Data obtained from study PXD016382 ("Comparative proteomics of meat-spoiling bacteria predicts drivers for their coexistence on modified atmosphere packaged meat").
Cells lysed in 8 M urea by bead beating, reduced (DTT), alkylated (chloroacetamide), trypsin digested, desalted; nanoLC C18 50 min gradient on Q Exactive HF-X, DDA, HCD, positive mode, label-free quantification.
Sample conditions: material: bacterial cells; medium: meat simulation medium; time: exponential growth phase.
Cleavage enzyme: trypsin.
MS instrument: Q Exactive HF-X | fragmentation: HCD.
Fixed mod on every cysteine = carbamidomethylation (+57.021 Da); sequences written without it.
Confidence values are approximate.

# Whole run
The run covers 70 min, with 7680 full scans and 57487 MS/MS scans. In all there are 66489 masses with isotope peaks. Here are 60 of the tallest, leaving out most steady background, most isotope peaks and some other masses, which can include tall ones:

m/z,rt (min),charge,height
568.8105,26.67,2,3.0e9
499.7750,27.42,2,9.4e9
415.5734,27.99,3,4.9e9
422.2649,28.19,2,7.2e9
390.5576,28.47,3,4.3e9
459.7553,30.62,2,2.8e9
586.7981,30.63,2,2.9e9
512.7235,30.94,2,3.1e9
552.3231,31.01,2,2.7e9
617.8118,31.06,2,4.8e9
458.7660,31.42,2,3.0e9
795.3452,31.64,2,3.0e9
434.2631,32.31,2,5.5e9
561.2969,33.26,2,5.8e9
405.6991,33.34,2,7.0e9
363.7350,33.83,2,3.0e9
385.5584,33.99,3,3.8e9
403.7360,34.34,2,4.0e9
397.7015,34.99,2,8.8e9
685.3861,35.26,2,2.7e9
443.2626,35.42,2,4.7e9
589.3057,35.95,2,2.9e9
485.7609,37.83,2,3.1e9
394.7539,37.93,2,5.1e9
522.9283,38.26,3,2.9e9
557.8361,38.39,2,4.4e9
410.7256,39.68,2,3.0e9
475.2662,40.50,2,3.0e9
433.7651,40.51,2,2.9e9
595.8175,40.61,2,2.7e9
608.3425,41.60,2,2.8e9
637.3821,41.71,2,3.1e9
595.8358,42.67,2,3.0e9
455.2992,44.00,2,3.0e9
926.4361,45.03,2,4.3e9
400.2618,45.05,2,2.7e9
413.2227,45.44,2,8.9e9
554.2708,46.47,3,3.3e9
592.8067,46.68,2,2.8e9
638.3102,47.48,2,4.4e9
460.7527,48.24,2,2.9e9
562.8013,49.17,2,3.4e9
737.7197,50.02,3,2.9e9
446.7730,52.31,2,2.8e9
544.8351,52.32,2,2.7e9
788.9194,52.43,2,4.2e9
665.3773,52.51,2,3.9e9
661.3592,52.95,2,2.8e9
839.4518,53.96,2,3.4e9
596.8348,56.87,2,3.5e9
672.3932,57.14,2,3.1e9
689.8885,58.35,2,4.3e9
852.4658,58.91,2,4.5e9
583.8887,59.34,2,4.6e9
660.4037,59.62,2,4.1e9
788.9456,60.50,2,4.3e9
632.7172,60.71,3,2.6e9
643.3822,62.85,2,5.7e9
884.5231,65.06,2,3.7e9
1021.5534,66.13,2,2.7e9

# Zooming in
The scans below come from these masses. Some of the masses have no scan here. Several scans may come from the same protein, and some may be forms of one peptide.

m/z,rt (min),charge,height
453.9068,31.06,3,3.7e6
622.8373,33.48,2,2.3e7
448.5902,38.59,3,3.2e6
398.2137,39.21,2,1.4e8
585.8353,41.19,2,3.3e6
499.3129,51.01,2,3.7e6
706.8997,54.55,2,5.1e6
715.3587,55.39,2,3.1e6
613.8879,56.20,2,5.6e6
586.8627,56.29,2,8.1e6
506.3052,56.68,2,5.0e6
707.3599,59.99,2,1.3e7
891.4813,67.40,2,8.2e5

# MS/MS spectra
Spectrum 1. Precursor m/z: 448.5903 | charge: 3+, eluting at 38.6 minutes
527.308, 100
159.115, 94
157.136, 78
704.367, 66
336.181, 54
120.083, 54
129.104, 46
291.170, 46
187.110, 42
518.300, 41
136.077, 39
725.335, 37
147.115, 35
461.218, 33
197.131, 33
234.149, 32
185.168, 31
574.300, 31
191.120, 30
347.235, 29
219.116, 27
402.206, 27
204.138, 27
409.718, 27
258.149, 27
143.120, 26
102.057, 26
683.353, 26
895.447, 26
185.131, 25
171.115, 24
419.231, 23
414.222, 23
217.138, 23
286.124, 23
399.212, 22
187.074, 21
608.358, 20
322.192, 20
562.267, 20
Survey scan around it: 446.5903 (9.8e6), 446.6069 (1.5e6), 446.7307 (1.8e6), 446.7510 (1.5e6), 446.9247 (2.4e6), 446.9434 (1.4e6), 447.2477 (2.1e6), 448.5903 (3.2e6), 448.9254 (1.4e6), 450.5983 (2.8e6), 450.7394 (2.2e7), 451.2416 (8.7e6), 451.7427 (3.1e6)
Best hit: KPGMLLGEVQSGK
P(correct): 0.99
Identified fragments:
527.308, 100 "b5"
159.115, 94 "?"
157.136, 78 "?"
704.367, 66 "y7"
336.181, 54 "?"
120.083, 54 "?"
129.104, 46 "y1-H2O"
291.170, 46 "y3"
187.110, 42 "y2-NH3"
518.300, 41 "y5"
136.077, 39 "?"
725.335, 37 "?"
147.115, 35 "y1"
461.218, 33 "?"
197.131, 33 "?"
234.149, 32 "?"
185.168, 31 "?"
574.300, 31 "?"
191.120, 30 "?"
347.235, 29 "?"
219.116, 27 "?"
402.206, 27 "y4-NH3"
204.138, 27 "y2"
409.718, 27 "?"
258.149, 27 "?"
143.120, 26 "?"
102.057, 26 "Imm-E"
683.353, 26 "?"
895.447, 26 "?"
185.131, 25 "?"
171.115, 24 "?"
419.231, 23 "y4"
414.222, 23 "b4"
217.138, 23 "?"
286.124, 23 "int. PGM"
399.212, 22 "int. PGML"
187.074, 21 "?"
608.358, 20 "?"
322.192, 20 "?"
562.267, 20 "?"

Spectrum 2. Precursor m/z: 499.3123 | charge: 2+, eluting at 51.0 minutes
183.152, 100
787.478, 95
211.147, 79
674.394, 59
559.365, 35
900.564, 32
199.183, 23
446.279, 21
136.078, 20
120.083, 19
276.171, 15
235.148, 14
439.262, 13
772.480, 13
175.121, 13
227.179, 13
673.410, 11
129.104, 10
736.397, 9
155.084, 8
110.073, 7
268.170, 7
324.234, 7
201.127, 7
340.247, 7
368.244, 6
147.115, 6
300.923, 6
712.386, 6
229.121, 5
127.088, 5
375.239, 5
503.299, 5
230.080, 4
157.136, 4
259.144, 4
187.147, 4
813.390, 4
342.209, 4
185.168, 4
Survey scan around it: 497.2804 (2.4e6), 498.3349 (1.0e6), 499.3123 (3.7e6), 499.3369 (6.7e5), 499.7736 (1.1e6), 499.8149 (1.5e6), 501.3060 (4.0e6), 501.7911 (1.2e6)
Best hit: PLIDIAVTR
P(correct): 0.99
Identified fragments:
183.152, 100 "a2"
787.478, 95 "y7"
211.147, 79 "b2"
674.394, 59 "y6"
559.365, 35 "y5"
900.564, 32 "y8"
199.183, 23 "int. LI-CO"
446.279, 21 "y4"
136.078, 20 "?"
120.083, 19 "?"
276.171, 15 "y2"
235.148, 14 "?"
439.262, 13 "b4"
772.480, 13 "?"
175.121, 13 "y1"
227.179, 13 "int. LI"
673.410, 11 "?"
129.104, 10 "?"
736.397, 9 "?"
155.084, 8 "?"
110.073, 7 "?"
268.170, 7 "?"
324.234, 7 "b3"
201.127, 7 "int. VT"
340.247, 7 "?"
368.244, 6 "?"
147.115, 6 "?"
300.923, 6 "?"
712.386, 6 "?"
229.121, 5 "int. ID"
127.088, 5 "?"
375.239, 5 "y3"
503.299, 5 "?"
230.080, 4 "?"
157.136, 4 "?"
259.144, 4 "y2-NH3"
187.147, 4 "?"
813.390, 4 "?"
342.209, 4 "int. LID"
185.168, 4 "?"

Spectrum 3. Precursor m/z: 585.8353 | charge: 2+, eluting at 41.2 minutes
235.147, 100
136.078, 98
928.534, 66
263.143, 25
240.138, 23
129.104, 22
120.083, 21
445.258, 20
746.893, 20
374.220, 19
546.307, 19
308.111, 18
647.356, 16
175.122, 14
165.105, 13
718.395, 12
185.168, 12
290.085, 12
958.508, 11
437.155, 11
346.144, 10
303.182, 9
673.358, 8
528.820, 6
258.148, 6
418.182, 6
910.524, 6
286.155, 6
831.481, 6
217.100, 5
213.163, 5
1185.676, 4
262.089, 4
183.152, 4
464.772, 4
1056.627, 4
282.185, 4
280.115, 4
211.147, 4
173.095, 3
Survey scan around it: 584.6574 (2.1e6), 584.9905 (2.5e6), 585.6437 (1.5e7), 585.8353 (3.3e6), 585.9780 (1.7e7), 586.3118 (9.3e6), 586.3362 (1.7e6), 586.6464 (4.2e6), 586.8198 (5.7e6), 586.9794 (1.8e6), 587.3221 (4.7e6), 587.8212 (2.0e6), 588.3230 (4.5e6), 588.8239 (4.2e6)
Best hit: VIANQIDEIR
P(correct): 0.60
Identified fragments:
235.147, 100 "?"
136.078, 98 "?"
928.534, 66 "?"
263.143, 25 "?"
240.138, 23 "?"
129.104, 22 "?"
120.083, 21 "?"
445.258, 20 "?"
746.893, 20 "?"
374.220, 19 "?"
546.307, 19 "?"
308.111, 18 "?"
647.356, 16 "?"
175.122, 14 "y1"
165.105, 13 "?"
718.395, 12 "?"
185.168, 12 "a2"
290.085, 12 "?"
958.508, 11 "y8"
437.155, 11 "?"
346.144, 10 "?"
303.182, 9 "?"
673.358, 8 "?"
528.820, 6 "?"
258.148, 6 "?"
418.182, 6 "?"
910.524, 6 "?"
286.155, 6 "?"
831.481, 6 "?"
217.100, 5 "?"
213.163, 5 "b2"
1185.676, 4 "?"
262.089, 4 "?"
183.152, 4 "?"
464.772, 4 "?"
1056.627, 4 "?"
282.185, 4 "?"
280.115, 4 "?"
211.147, 4 "?"
173.095, 3 "?"

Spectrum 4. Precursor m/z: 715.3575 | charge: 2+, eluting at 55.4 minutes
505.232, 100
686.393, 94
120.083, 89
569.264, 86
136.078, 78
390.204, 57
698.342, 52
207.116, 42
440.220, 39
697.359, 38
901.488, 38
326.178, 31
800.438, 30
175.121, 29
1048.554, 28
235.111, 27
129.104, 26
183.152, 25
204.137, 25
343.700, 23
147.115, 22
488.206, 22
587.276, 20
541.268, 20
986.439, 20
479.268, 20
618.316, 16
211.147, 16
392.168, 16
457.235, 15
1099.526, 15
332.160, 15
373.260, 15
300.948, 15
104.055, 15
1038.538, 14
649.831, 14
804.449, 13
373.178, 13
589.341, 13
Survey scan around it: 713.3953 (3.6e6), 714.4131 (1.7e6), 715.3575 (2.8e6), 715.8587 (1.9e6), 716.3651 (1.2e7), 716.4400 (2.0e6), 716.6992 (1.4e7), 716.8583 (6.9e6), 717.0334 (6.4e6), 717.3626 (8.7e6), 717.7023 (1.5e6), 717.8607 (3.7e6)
Best hit: MPYAVEM(+15.99)IFQGK
P(correct): 0.90
Identified fragments:
505.232, 100 "?"
686.393, 94 "?"
120.083, 89 "Imm-F"
569.264, 86 "?"
136.078, 78 "Imm-Y"
390.204, 57 "?"
698.342, 52 "?"
207.116, 42 "?"
440.220, 39 "?"
697.359, 38 "?"
901.488, 38 "?"
326.178, 31 "?"
800.438, 30 "?"
175.121, 29 "?"
1048.554, 28 "?"
235.111, 27 "?"
129.104, 26 "y1-H2O"
183.152, 25 "?"
204.137, 25 "y2"
343.700, 23 "?"
147.115, 22 "y1"
488.206, 22 "?"
587.276, 20 "?"
541.268, 20 "?"
986.439, 20 "?"
479.268, 20 "y4"
618.316, 16 "?"
211.147, 16 "?"
392.168, 16 "b3"
457.235, 15 "?"
1099.526, 15 "?"
332.160, 15 "?"
373.260, 15 "?"
300.948, 15 "?"
104.055, 15 "Imm-M"
1038.538, 14 "y9"
649.831, 14 "y11++"
804.449, 13 "?"
373.178, 13 "?"
589.341, 13 "?"

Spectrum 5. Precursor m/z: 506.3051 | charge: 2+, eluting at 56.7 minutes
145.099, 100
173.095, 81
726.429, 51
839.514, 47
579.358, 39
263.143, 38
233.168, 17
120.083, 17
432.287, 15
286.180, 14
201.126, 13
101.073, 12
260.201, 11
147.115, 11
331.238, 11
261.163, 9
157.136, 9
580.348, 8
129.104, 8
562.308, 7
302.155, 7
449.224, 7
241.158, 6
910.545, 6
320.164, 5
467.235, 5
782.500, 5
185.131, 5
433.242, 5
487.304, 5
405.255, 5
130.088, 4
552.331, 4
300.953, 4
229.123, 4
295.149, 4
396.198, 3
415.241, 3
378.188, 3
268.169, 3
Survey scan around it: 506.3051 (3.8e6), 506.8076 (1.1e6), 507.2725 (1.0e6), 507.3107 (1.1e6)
Best hit: TALFFTALK
P(correct): 0.99
Identified fragments:
145.099, 100 "a2"
173.095, 81 "b2"
726.429, 51 "y6"
839.514, 47 "y7"
579.358, 39 "y5"
263.143, 38 "?"
233.168, 17 "int. LF-CO"
120.083, 17 "Imm-F"
432.287, 15 "y4"
286.180, 14 "b3"
201.126, 13 "?"
101.073, 12 "?"
260.201, 11 "y2"
147.115, 11 "y1"
331.238, 11 "y3"
261.163, 9 "int. LF"
157.136, 9 "int. AL-CO"
580.348, 8 "?"
129.104, 8 "y1-H2O"
562.308, 7 "b5-H2O"
302.155, 7 "int. FTA-H2O"
449.224, 7 "?"
241.158, 6 "?"
910.545, 6 "y8"
320.164, 5 "int. FTA"
467.235, 5 "int. FFTA"
782.500, 5 "?"
185.131, 5 "int. AL"
433.242, 5 "?"
487.304, 5 "?"
405.255, 5 "?"
130.088, 4 "y1-NH3"
552.331, 4 "?"
300.953, 4 "?"
229.123, 4 "?"
295.149, 4 "int. FF"
396.198, 3 "int. FFT"
415.241, 3 "b4-H2O"
378.188, 3 "int. FFT-H2O"
268.169, 3 "b3-H2O"

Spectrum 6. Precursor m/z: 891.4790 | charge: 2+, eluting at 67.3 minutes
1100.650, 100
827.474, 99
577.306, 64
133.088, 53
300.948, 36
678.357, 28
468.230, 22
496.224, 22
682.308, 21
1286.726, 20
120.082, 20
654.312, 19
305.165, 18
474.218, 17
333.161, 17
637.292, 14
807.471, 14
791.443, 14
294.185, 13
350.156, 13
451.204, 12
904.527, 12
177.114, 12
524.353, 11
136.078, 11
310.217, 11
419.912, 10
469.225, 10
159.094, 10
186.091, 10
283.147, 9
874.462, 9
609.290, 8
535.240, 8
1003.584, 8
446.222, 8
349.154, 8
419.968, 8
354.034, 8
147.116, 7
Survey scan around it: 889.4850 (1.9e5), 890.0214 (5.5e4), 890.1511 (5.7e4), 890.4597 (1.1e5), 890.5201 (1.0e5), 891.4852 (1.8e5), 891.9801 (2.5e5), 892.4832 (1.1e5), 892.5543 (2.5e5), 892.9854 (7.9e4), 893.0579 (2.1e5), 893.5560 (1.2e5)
Best hit: GGAFYWPVLITPADFK
P(correct): 0.99
Identified fragments:
1100.650, 100 "y10"
827.474, 99 "?"
577.306, 64 "y5"
133.088, 53 "?"
300.948, 36 "?"
678.357, 28 "y6"
468.230, 22 "a5"
496.224, 22 "b5"
682.308, 21 "b6"
1286.726, 20 "y11"
120.082, 20 "Imm-F"
654.312, 19 "a6"
305.165, 18 "a4"
474.218, 17 "?"
333.161, 17 "b4"
637.292, 14 "?"
807.471, 14 "?"
791.443, 14 "y7"
294.185, 13 "y2"
350.156, 13 "int. YW"
451.204, 12 "?"
904.527, 12 "y8"
177.114, 12 "?"
524.353, 11 "int. PVLIT"
136.078, 11 "Imm-Y"
310.217, 11 "int. PVL"
419.912, 10 "?"
469.225, 10 "?"
159.094, 10 "Imm-W"
186.091, 10 "b3"
283.147, 9 "?"
874.462, 9 "?"
609.290, 8 "?"
535.240, 8 "?"
1003.584, 8 "y9"
446.222, 8 "?"
349.154, 8 "?"
419.968, 8 "?"
354.034, 8 "?"
147.116, 7 "y1"

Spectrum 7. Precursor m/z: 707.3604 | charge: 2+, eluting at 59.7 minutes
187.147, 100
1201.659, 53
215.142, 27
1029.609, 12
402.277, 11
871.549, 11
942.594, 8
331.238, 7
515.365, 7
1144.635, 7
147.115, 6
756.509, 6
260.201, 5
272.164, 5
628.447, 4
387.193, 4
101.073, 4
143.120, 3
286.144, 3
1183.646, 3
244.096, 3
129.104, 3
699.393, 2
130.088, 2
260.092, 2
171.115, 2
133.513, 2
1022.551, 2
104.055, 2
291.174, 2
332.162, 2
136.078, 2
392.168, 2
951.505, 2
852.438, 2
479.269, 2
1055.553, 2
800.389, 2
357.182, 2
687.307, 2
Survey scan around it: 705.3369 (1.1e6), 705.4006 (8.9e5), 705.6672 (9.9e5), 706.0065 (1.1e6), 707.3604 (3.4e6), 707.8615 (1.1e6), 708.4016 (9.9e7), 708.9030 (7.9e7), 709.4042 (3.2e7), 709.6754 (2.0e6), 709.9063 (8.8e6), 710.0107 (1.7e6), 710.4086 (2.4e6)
Relative to scan 4, the neutral mass is about 15.99 Da lighter. Recurring here: scan 4's b3, y1 and y4. Moved by the same mass: that scan's y9 to 1022.55.
Best hit: MPYAVEMIFQGK
P(correct): 0.90
Identified fragments:
187.147, 100 "?"
1201.659, 53 "?"
215.142, 27 "?"
1029.609, 12 "?"
402.277, 11 "?"
871.549, 11 "?"
942.594, 8 "?"
331.238, 7 "?"
515.365, 7 "?"
1144.635, 7 "?"
147.115, 6 "y1"
756.509, 6 "?"
260.201, 5 "?"
272.164, 5 "?"
628.447, 4 "?"
387.193, 4 "?"
101.073, 4 "Imm-Q"
143.120, 3 "?"
286.144, 3 "?"
1183.646, 3 "?"
244.096, 3 "?"
129.104, 3 "y1-H2O"
699.393, 2 "?"
130.088, 2 "y1-NH3"
260.092, 2 "?"
171.115, 2 "?"
133.513, 2 "?"
1022.551, 2 "y9"
104.055, 2 "Imm-M"
291.174, 2 "?"
332.162, 2 "?"
136.078, 2 "Imm-Y"
392.168, 2 "b3"
951.505, 2 "y8"
852.438, 2 "y7"
479.269, 2 "y4"
1055.553, 2 "?"
800.389, 2 "?"
357.182, 2 "?"
687.307, 2 "?"

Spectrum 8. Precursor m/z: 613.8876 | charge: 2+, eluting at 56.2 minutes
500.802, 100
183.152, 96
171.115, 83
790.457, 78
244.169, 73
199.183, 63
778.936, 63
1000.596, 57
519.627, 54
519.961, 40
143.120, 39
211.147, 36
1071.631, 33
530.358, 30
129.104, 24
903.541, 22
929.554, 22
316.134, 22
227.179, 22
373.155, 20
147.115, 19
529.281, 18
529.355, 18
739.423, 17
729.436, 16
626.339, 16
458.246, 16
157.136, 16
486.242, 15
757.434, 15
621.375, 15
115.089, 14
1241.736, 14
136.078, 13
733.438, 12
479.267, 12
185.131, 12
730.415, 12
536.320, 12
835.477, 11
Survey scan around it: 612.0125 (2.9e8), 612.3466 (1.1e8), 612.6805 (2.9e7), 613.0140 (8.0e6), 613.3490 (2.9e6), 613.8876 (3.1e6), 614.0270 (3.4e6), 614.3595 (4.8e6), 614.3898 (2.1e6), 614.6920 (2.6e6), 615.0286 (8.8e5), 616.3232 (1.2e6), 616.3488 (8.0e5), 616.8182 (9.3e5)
Best hit: LLPIGFQTIPK
P(correct): 0.99
Identified fragments:
500.802, 100 "y9++"
183.152, 96 "?"
171.115, 83 "?"
790.457, 78 "y7"
244.169, 73 "y2"
199.183, 63 "a2"
778.936, 63 "?"
1000.596, 57 "y9"
519.627, 54 "?"
519.961, 40 "?"
143.120, 39 "?"
211.147, 36 "?"
1071.631, 33 "?"
530.358, 30 "?"
129.104, 24 "y1-H2O"
903.541, 22 "y8"
929.554, 22 "?"
316.134, 22 "?"
227.179, 22 "b2"
373.155, 20 "?"
147.115, 19 "y1"
529.281, 18 "?"
529.355, 18 "?"
739.423, 17 "?"
729.436, 16 "?"
626.339, 16 "?"
458.246, 16 "?"
157.136, 16 "?"
486.242, 15 "?"
757.434, 15 "?"
621.375, 15 "?"
115.089, 14 "?"
1241.736, 14 "?"
136.078, 13 "?"
733.438, 12 "y6"
479.267, 12 "?"
185.131, 12 "?"
730.415, 12 "?"
536.320, 12 "?"
835.477, 11 "?"

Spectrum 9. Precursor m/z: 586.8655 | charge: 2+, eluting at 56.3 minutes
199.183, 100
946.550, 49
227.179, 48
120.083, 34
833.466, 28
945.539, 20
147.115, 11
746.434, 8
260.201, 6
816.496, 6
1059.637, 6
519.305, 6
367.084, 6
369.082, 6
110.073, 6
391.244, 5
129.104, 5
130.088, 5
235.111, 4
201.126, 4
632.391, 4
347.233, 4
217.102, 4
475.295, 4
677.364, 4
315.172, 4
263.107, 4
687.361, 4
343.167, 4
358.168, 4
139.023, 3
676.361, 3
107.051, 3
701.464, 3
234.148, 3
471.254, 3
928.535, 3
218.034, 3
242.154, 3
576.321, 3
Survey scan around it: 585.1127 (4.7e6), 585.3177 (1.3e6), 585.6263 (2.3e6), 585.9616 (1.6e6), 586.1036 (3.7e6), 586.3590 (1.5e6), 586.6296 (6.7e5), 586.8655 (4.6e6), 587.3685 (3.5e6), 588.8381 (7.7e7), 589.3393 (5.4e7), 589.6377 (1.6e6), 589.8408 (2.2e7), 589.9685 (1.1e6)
Best hit: LLLSNIQMLK
P(correct): 0.99
Identified fragments:
199.183, 100 "a2"
946.550, 49 "y8"
227.179, 48 "b2"
120.083, 34 "?"
833.466, 28 "y7"
945.539, 20 "?"
147.115, 11 "y1"
746.434, 8 "y6"
260.201, 6 "y2"
816.496, 6 "?"
1059.637, 6 "y9"
519.305, 6 "y4"
367.084, 6 "?"
369.082, 6 "?"
110.073, 6 "?"
391.244, 5 "y3"
129.104, 5 "y1-H2O"
130.088, 5 "y1-NH3"
235.111, 4 "?"
201.126, 4 "int. LS"
632.391, 4 "y5"
347.233, 4 "?"
217.102, 4 "?"
475.295, 4 "?"
677.364, 4 "?"
315.172, 4 "int. LSN"
263.107, 4 "?"
687.361, 4 "?"
343.167, 4 "?"
358.168, 4 "?"
139.023, 3 "?"
676.361, 3 "?"
107.051, 3 "?"
701.464, 3 "?"
234.148, 3 "?"
471.254, 3 "?"
928.535, 3 "y8-H2O"
218.034, 3 "?"
242.154, 3 "int. IQ"
576.321, 3 "?"

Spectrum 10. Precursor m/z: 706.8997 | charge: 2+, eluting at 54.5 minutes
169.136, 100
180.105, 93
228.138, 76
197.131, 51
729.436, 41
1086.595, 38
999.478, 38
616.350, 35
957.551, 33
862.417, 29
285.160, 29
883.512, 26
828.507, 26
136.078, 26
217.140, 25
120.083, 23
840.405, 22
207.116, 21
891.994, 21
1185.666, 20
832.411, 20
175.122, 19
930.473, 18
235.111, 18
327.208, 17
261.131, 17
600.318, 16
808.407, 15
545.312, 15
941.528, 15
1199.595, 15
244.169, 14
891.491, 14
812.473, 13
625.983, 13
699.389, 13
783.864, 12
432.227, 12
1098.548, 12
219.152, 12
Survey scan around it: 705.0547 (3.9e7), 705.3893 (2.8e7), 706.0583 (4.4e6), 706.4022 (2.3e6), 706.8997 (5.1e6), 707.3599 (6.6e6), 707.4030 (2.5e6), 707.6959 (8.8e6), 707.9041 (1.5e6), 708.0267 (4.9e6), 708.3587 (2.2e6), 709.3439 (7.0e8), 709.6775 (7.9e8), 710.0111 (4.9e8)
Best hit: LNVEEVIALQER
P(correct): 0.99
Identified fragments:
169.136, 100 "?"
180.105, 93 "?"
228.138, 76 "b2"
197.131, 51 "?"
729.436, 41 "y6"
1086.595, 38 "y9"
999.478, 38 "?"
616.350, 35 "y5"
957.551, 33 "y8"
862.417, 29 "?"
285.160, 29 "?"
883.512, 26 "?"
828.507, 26 "y7"
136.078, 26 "?"
217.140, 25 "?"
120.083, 23 "?"
840.405, 22 "?"
207.116, 21 "?"
891.994, 21 "?"
1185.666, 20 "y10"
832.411, 20 "?"
175.122, 19 "y1"
930.473, 18 "?"
235.111, 18 "?"
327.208, 17 "b3"
261.131, 17 "?"
600.318, 16 "?"
808.407, 15 "?"
545.312, 15 "y4"
941.528, 15 "?"
1199.595, 15 "?"
244.169, 14 "?"
891.491, 14 "?"
812.473, 13 "?"
625.983, 13 "?"
699.389, 13 "?"
783.864, 12 "?"
432.227, 12 "y3"
1098.548, 12 "?"
219.152, 12 "?"

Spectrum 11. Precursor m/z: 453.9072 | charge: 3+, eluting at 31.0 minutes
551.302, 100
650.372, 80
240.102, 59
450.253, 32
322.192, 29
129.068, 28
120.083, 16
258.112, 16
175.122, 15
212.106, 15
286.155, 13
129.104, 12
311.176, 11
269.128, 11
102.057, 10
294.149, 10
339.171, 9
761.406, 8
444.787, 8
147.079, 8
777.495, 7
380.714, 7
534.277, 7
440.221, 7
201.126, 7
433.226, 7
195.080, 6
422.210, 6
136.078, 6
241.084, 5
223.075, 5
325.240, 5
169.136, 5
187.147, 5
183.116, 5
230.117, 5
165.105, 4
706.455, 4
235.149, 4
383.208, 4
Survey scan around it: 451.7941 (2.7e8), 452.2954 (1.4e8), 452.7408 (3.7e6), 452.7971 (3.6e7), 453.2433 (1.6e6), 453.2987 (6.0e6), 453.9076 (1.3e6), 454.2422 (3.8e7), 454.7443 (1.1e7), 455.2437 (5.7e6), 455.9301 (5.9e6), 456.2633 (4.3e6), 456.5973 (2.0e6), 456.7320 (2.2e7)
Best hit: FQQDTVLQHSR isolated at M+1
P(correct): 0.25
Identified fragments:
551.302, 100 "?"
650.372, 80 "?"
240.102, 59 "?"
450.253, 32 "?"
322.192, 29 "?"
129.068, 28 "?"
120.083, 16 "Imm-F"
258.112, 16 "?"
175.122, 15 "y1"
212.106, 15 "?"
286.155, 13 "?"
129.104, 12 "?"
311.176, 11 "?"
269.128, 11 "?"
102.057, 10 "?"
294.149, 10 "?"
339.171, 9 "?"
761.406, 8 "?"
444.787, 8 "?"
147.079, 8 "?"
777.495, 7 "?"
380.714, 7 "?"
534.277, 7 "?"
440.221, 7 "?"
201.126, 7 "?"
433.226, 7 "?"
195.080, 6 "?"
422.210, 6 "?"
136.078, 6 "?"
241.084, 5 "?"
223.075, 5 "?"
325.240, 5 "?"
169.136, 5 "?"
187.147, 5 "?"
183.116, 5 "?"
230.117, 5 "?"
165.105, 4 "?"
706.455, 4 "?"
235.149, 4 "?"
383.208, 4 "?"

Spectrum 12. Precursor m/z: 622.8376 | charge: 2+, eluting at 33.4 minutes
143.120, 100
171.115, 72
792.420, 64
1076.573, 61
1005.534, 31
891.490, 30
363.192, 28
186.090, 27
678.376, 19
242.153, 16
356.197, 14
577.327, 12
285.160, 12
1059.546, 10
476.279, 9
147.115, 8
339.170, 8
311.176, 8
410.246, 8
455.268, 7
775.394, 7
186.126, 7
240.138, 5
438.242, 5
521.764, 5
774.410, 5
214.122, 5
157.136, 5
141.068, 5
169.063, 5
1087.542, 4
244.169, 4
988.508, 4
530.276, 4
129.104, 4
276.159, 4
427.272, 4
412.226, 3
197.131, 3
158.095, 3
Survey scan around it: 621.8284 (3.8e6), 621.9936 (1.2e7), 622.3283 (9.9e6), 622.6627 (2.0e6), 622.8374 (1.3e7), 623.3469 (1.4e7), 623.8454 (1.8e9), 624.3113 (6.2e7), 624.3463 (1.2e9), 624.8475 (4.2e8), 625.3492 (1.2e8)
Best hit: LAGGESLNEVQK
P(correct): 0.60
Identified fragments:
143.120, 100 "?"
171.115, 72 "?"
792.420, 64 "?"
1076.573, 61 "?"
1005.534, 31 "?"
891.490, 30 "?"
363.192, 28 "?"
186.090, 27 "?"
678.376, 19 "?"
242.153, 16 "b3"
356.197, 14 "?"
577.327, 12 "?"
285.160, 12 "?"
1059.546, 10 "?"
476.279, 9 "?"
147.115, 8 "y1"
339.170, 8 "?"
311.176, 8 "?"
410.246, 8 "?"
455.268, 7 "?"
775.394, 7 "?"
186.126, 7 "?"
240.138, 5 "?"
438.242, 5 "?"
521.764, 5 "y10-H2O++"
774.410, 5 "?"
214.122, 5 "?"
157.136, 5 "a2"
141.068, 5 "?"
169.063, 5 "?"
1087.542, 4 "?"
244.169, 4 "?"
988.508, 4 "?"
530.276, 4 "?"
129.104, 4 "?"
276.159, 4 "?"
427.272, 4 "?"
412.226, 3 "?"
197.131, 3 "?"
158.095, 3 "?"

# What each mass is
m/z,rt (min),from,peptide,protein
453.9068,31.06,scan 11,FQQDTVLQHSR isolated at M+1 (only a guess),"Putative endonuclease Z1 domain-containing protein (A0A1D2LAA9), if the peptide is right"
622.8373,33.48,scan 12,LAGGESLNEVQK (uncertain),"Histidine phosphatase family protein (A0A1D2LHN6), if the peptide is right"
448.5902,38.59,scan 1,KPGMLLGEVQSGK,Putative endonuclease Z1 domain-containing protein (A0A1D2LAA9)
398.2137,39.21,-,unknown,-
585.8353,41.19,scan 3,VIANQIDEIR (uncertain),"Putative endonuclease Z1 domain-containing protein (A0A1D2LAA9), if the peptide is right"
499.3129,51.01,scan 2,PLIDIAVTR,Putative endonuclease Z1 domain-containing protein (A0A1D2LAA9)
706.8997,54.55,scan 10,LNVEEVIALQER,Histidine phosphatase family protein (A0A1D2LHN6)
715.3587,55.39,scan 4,MPYAVEM(+15.99)IFQGK,Histidine phosphatase family protein (A0A1D2LHN6)
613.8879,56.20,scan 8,LLPIGFQTIPK,Putative endonuclease Z1 domain-containing protein (A0A1D2LAA9)
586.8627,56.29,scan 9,LLLSNIQMLK,Putative endonuclease Z1 domain-containing protein (A0A1D2LAA9)
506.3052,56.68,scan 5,TALFFTALK,Putative endonuclease Z1 domain-containing protein (A0A1D2LAA9)
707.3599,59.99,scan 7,MPYAVEMIFQGK,Histidine phosphatase family protein (A0A1D2LHN6)
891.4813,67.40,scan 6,GGAFYWPVLITPADFK,Putative endonuclease Z1 domain-containing protein (A0A1D2LAA9)

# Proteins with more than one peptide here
- Scans 1, 2, 5, 6, 8 and 9: 6 peptides of Putative endonuclease Z1 domain-containing protein (CNY62_12600, A0A1D2LAA9). These scans cover residues 9-17, 46-58, 478-486, 539-548, 553-563 and 704-719 of its 730 residues. Scans 3 and 11 may belong here too.
- Scans 4, 7 and 10: 2 peptides of Histidine phosphatase family protein (CNY62_11350, A0A1D2LHN6). These scans cover residues 69-80 and 166-177 of its 188 residues. Scan 12 may belong here too.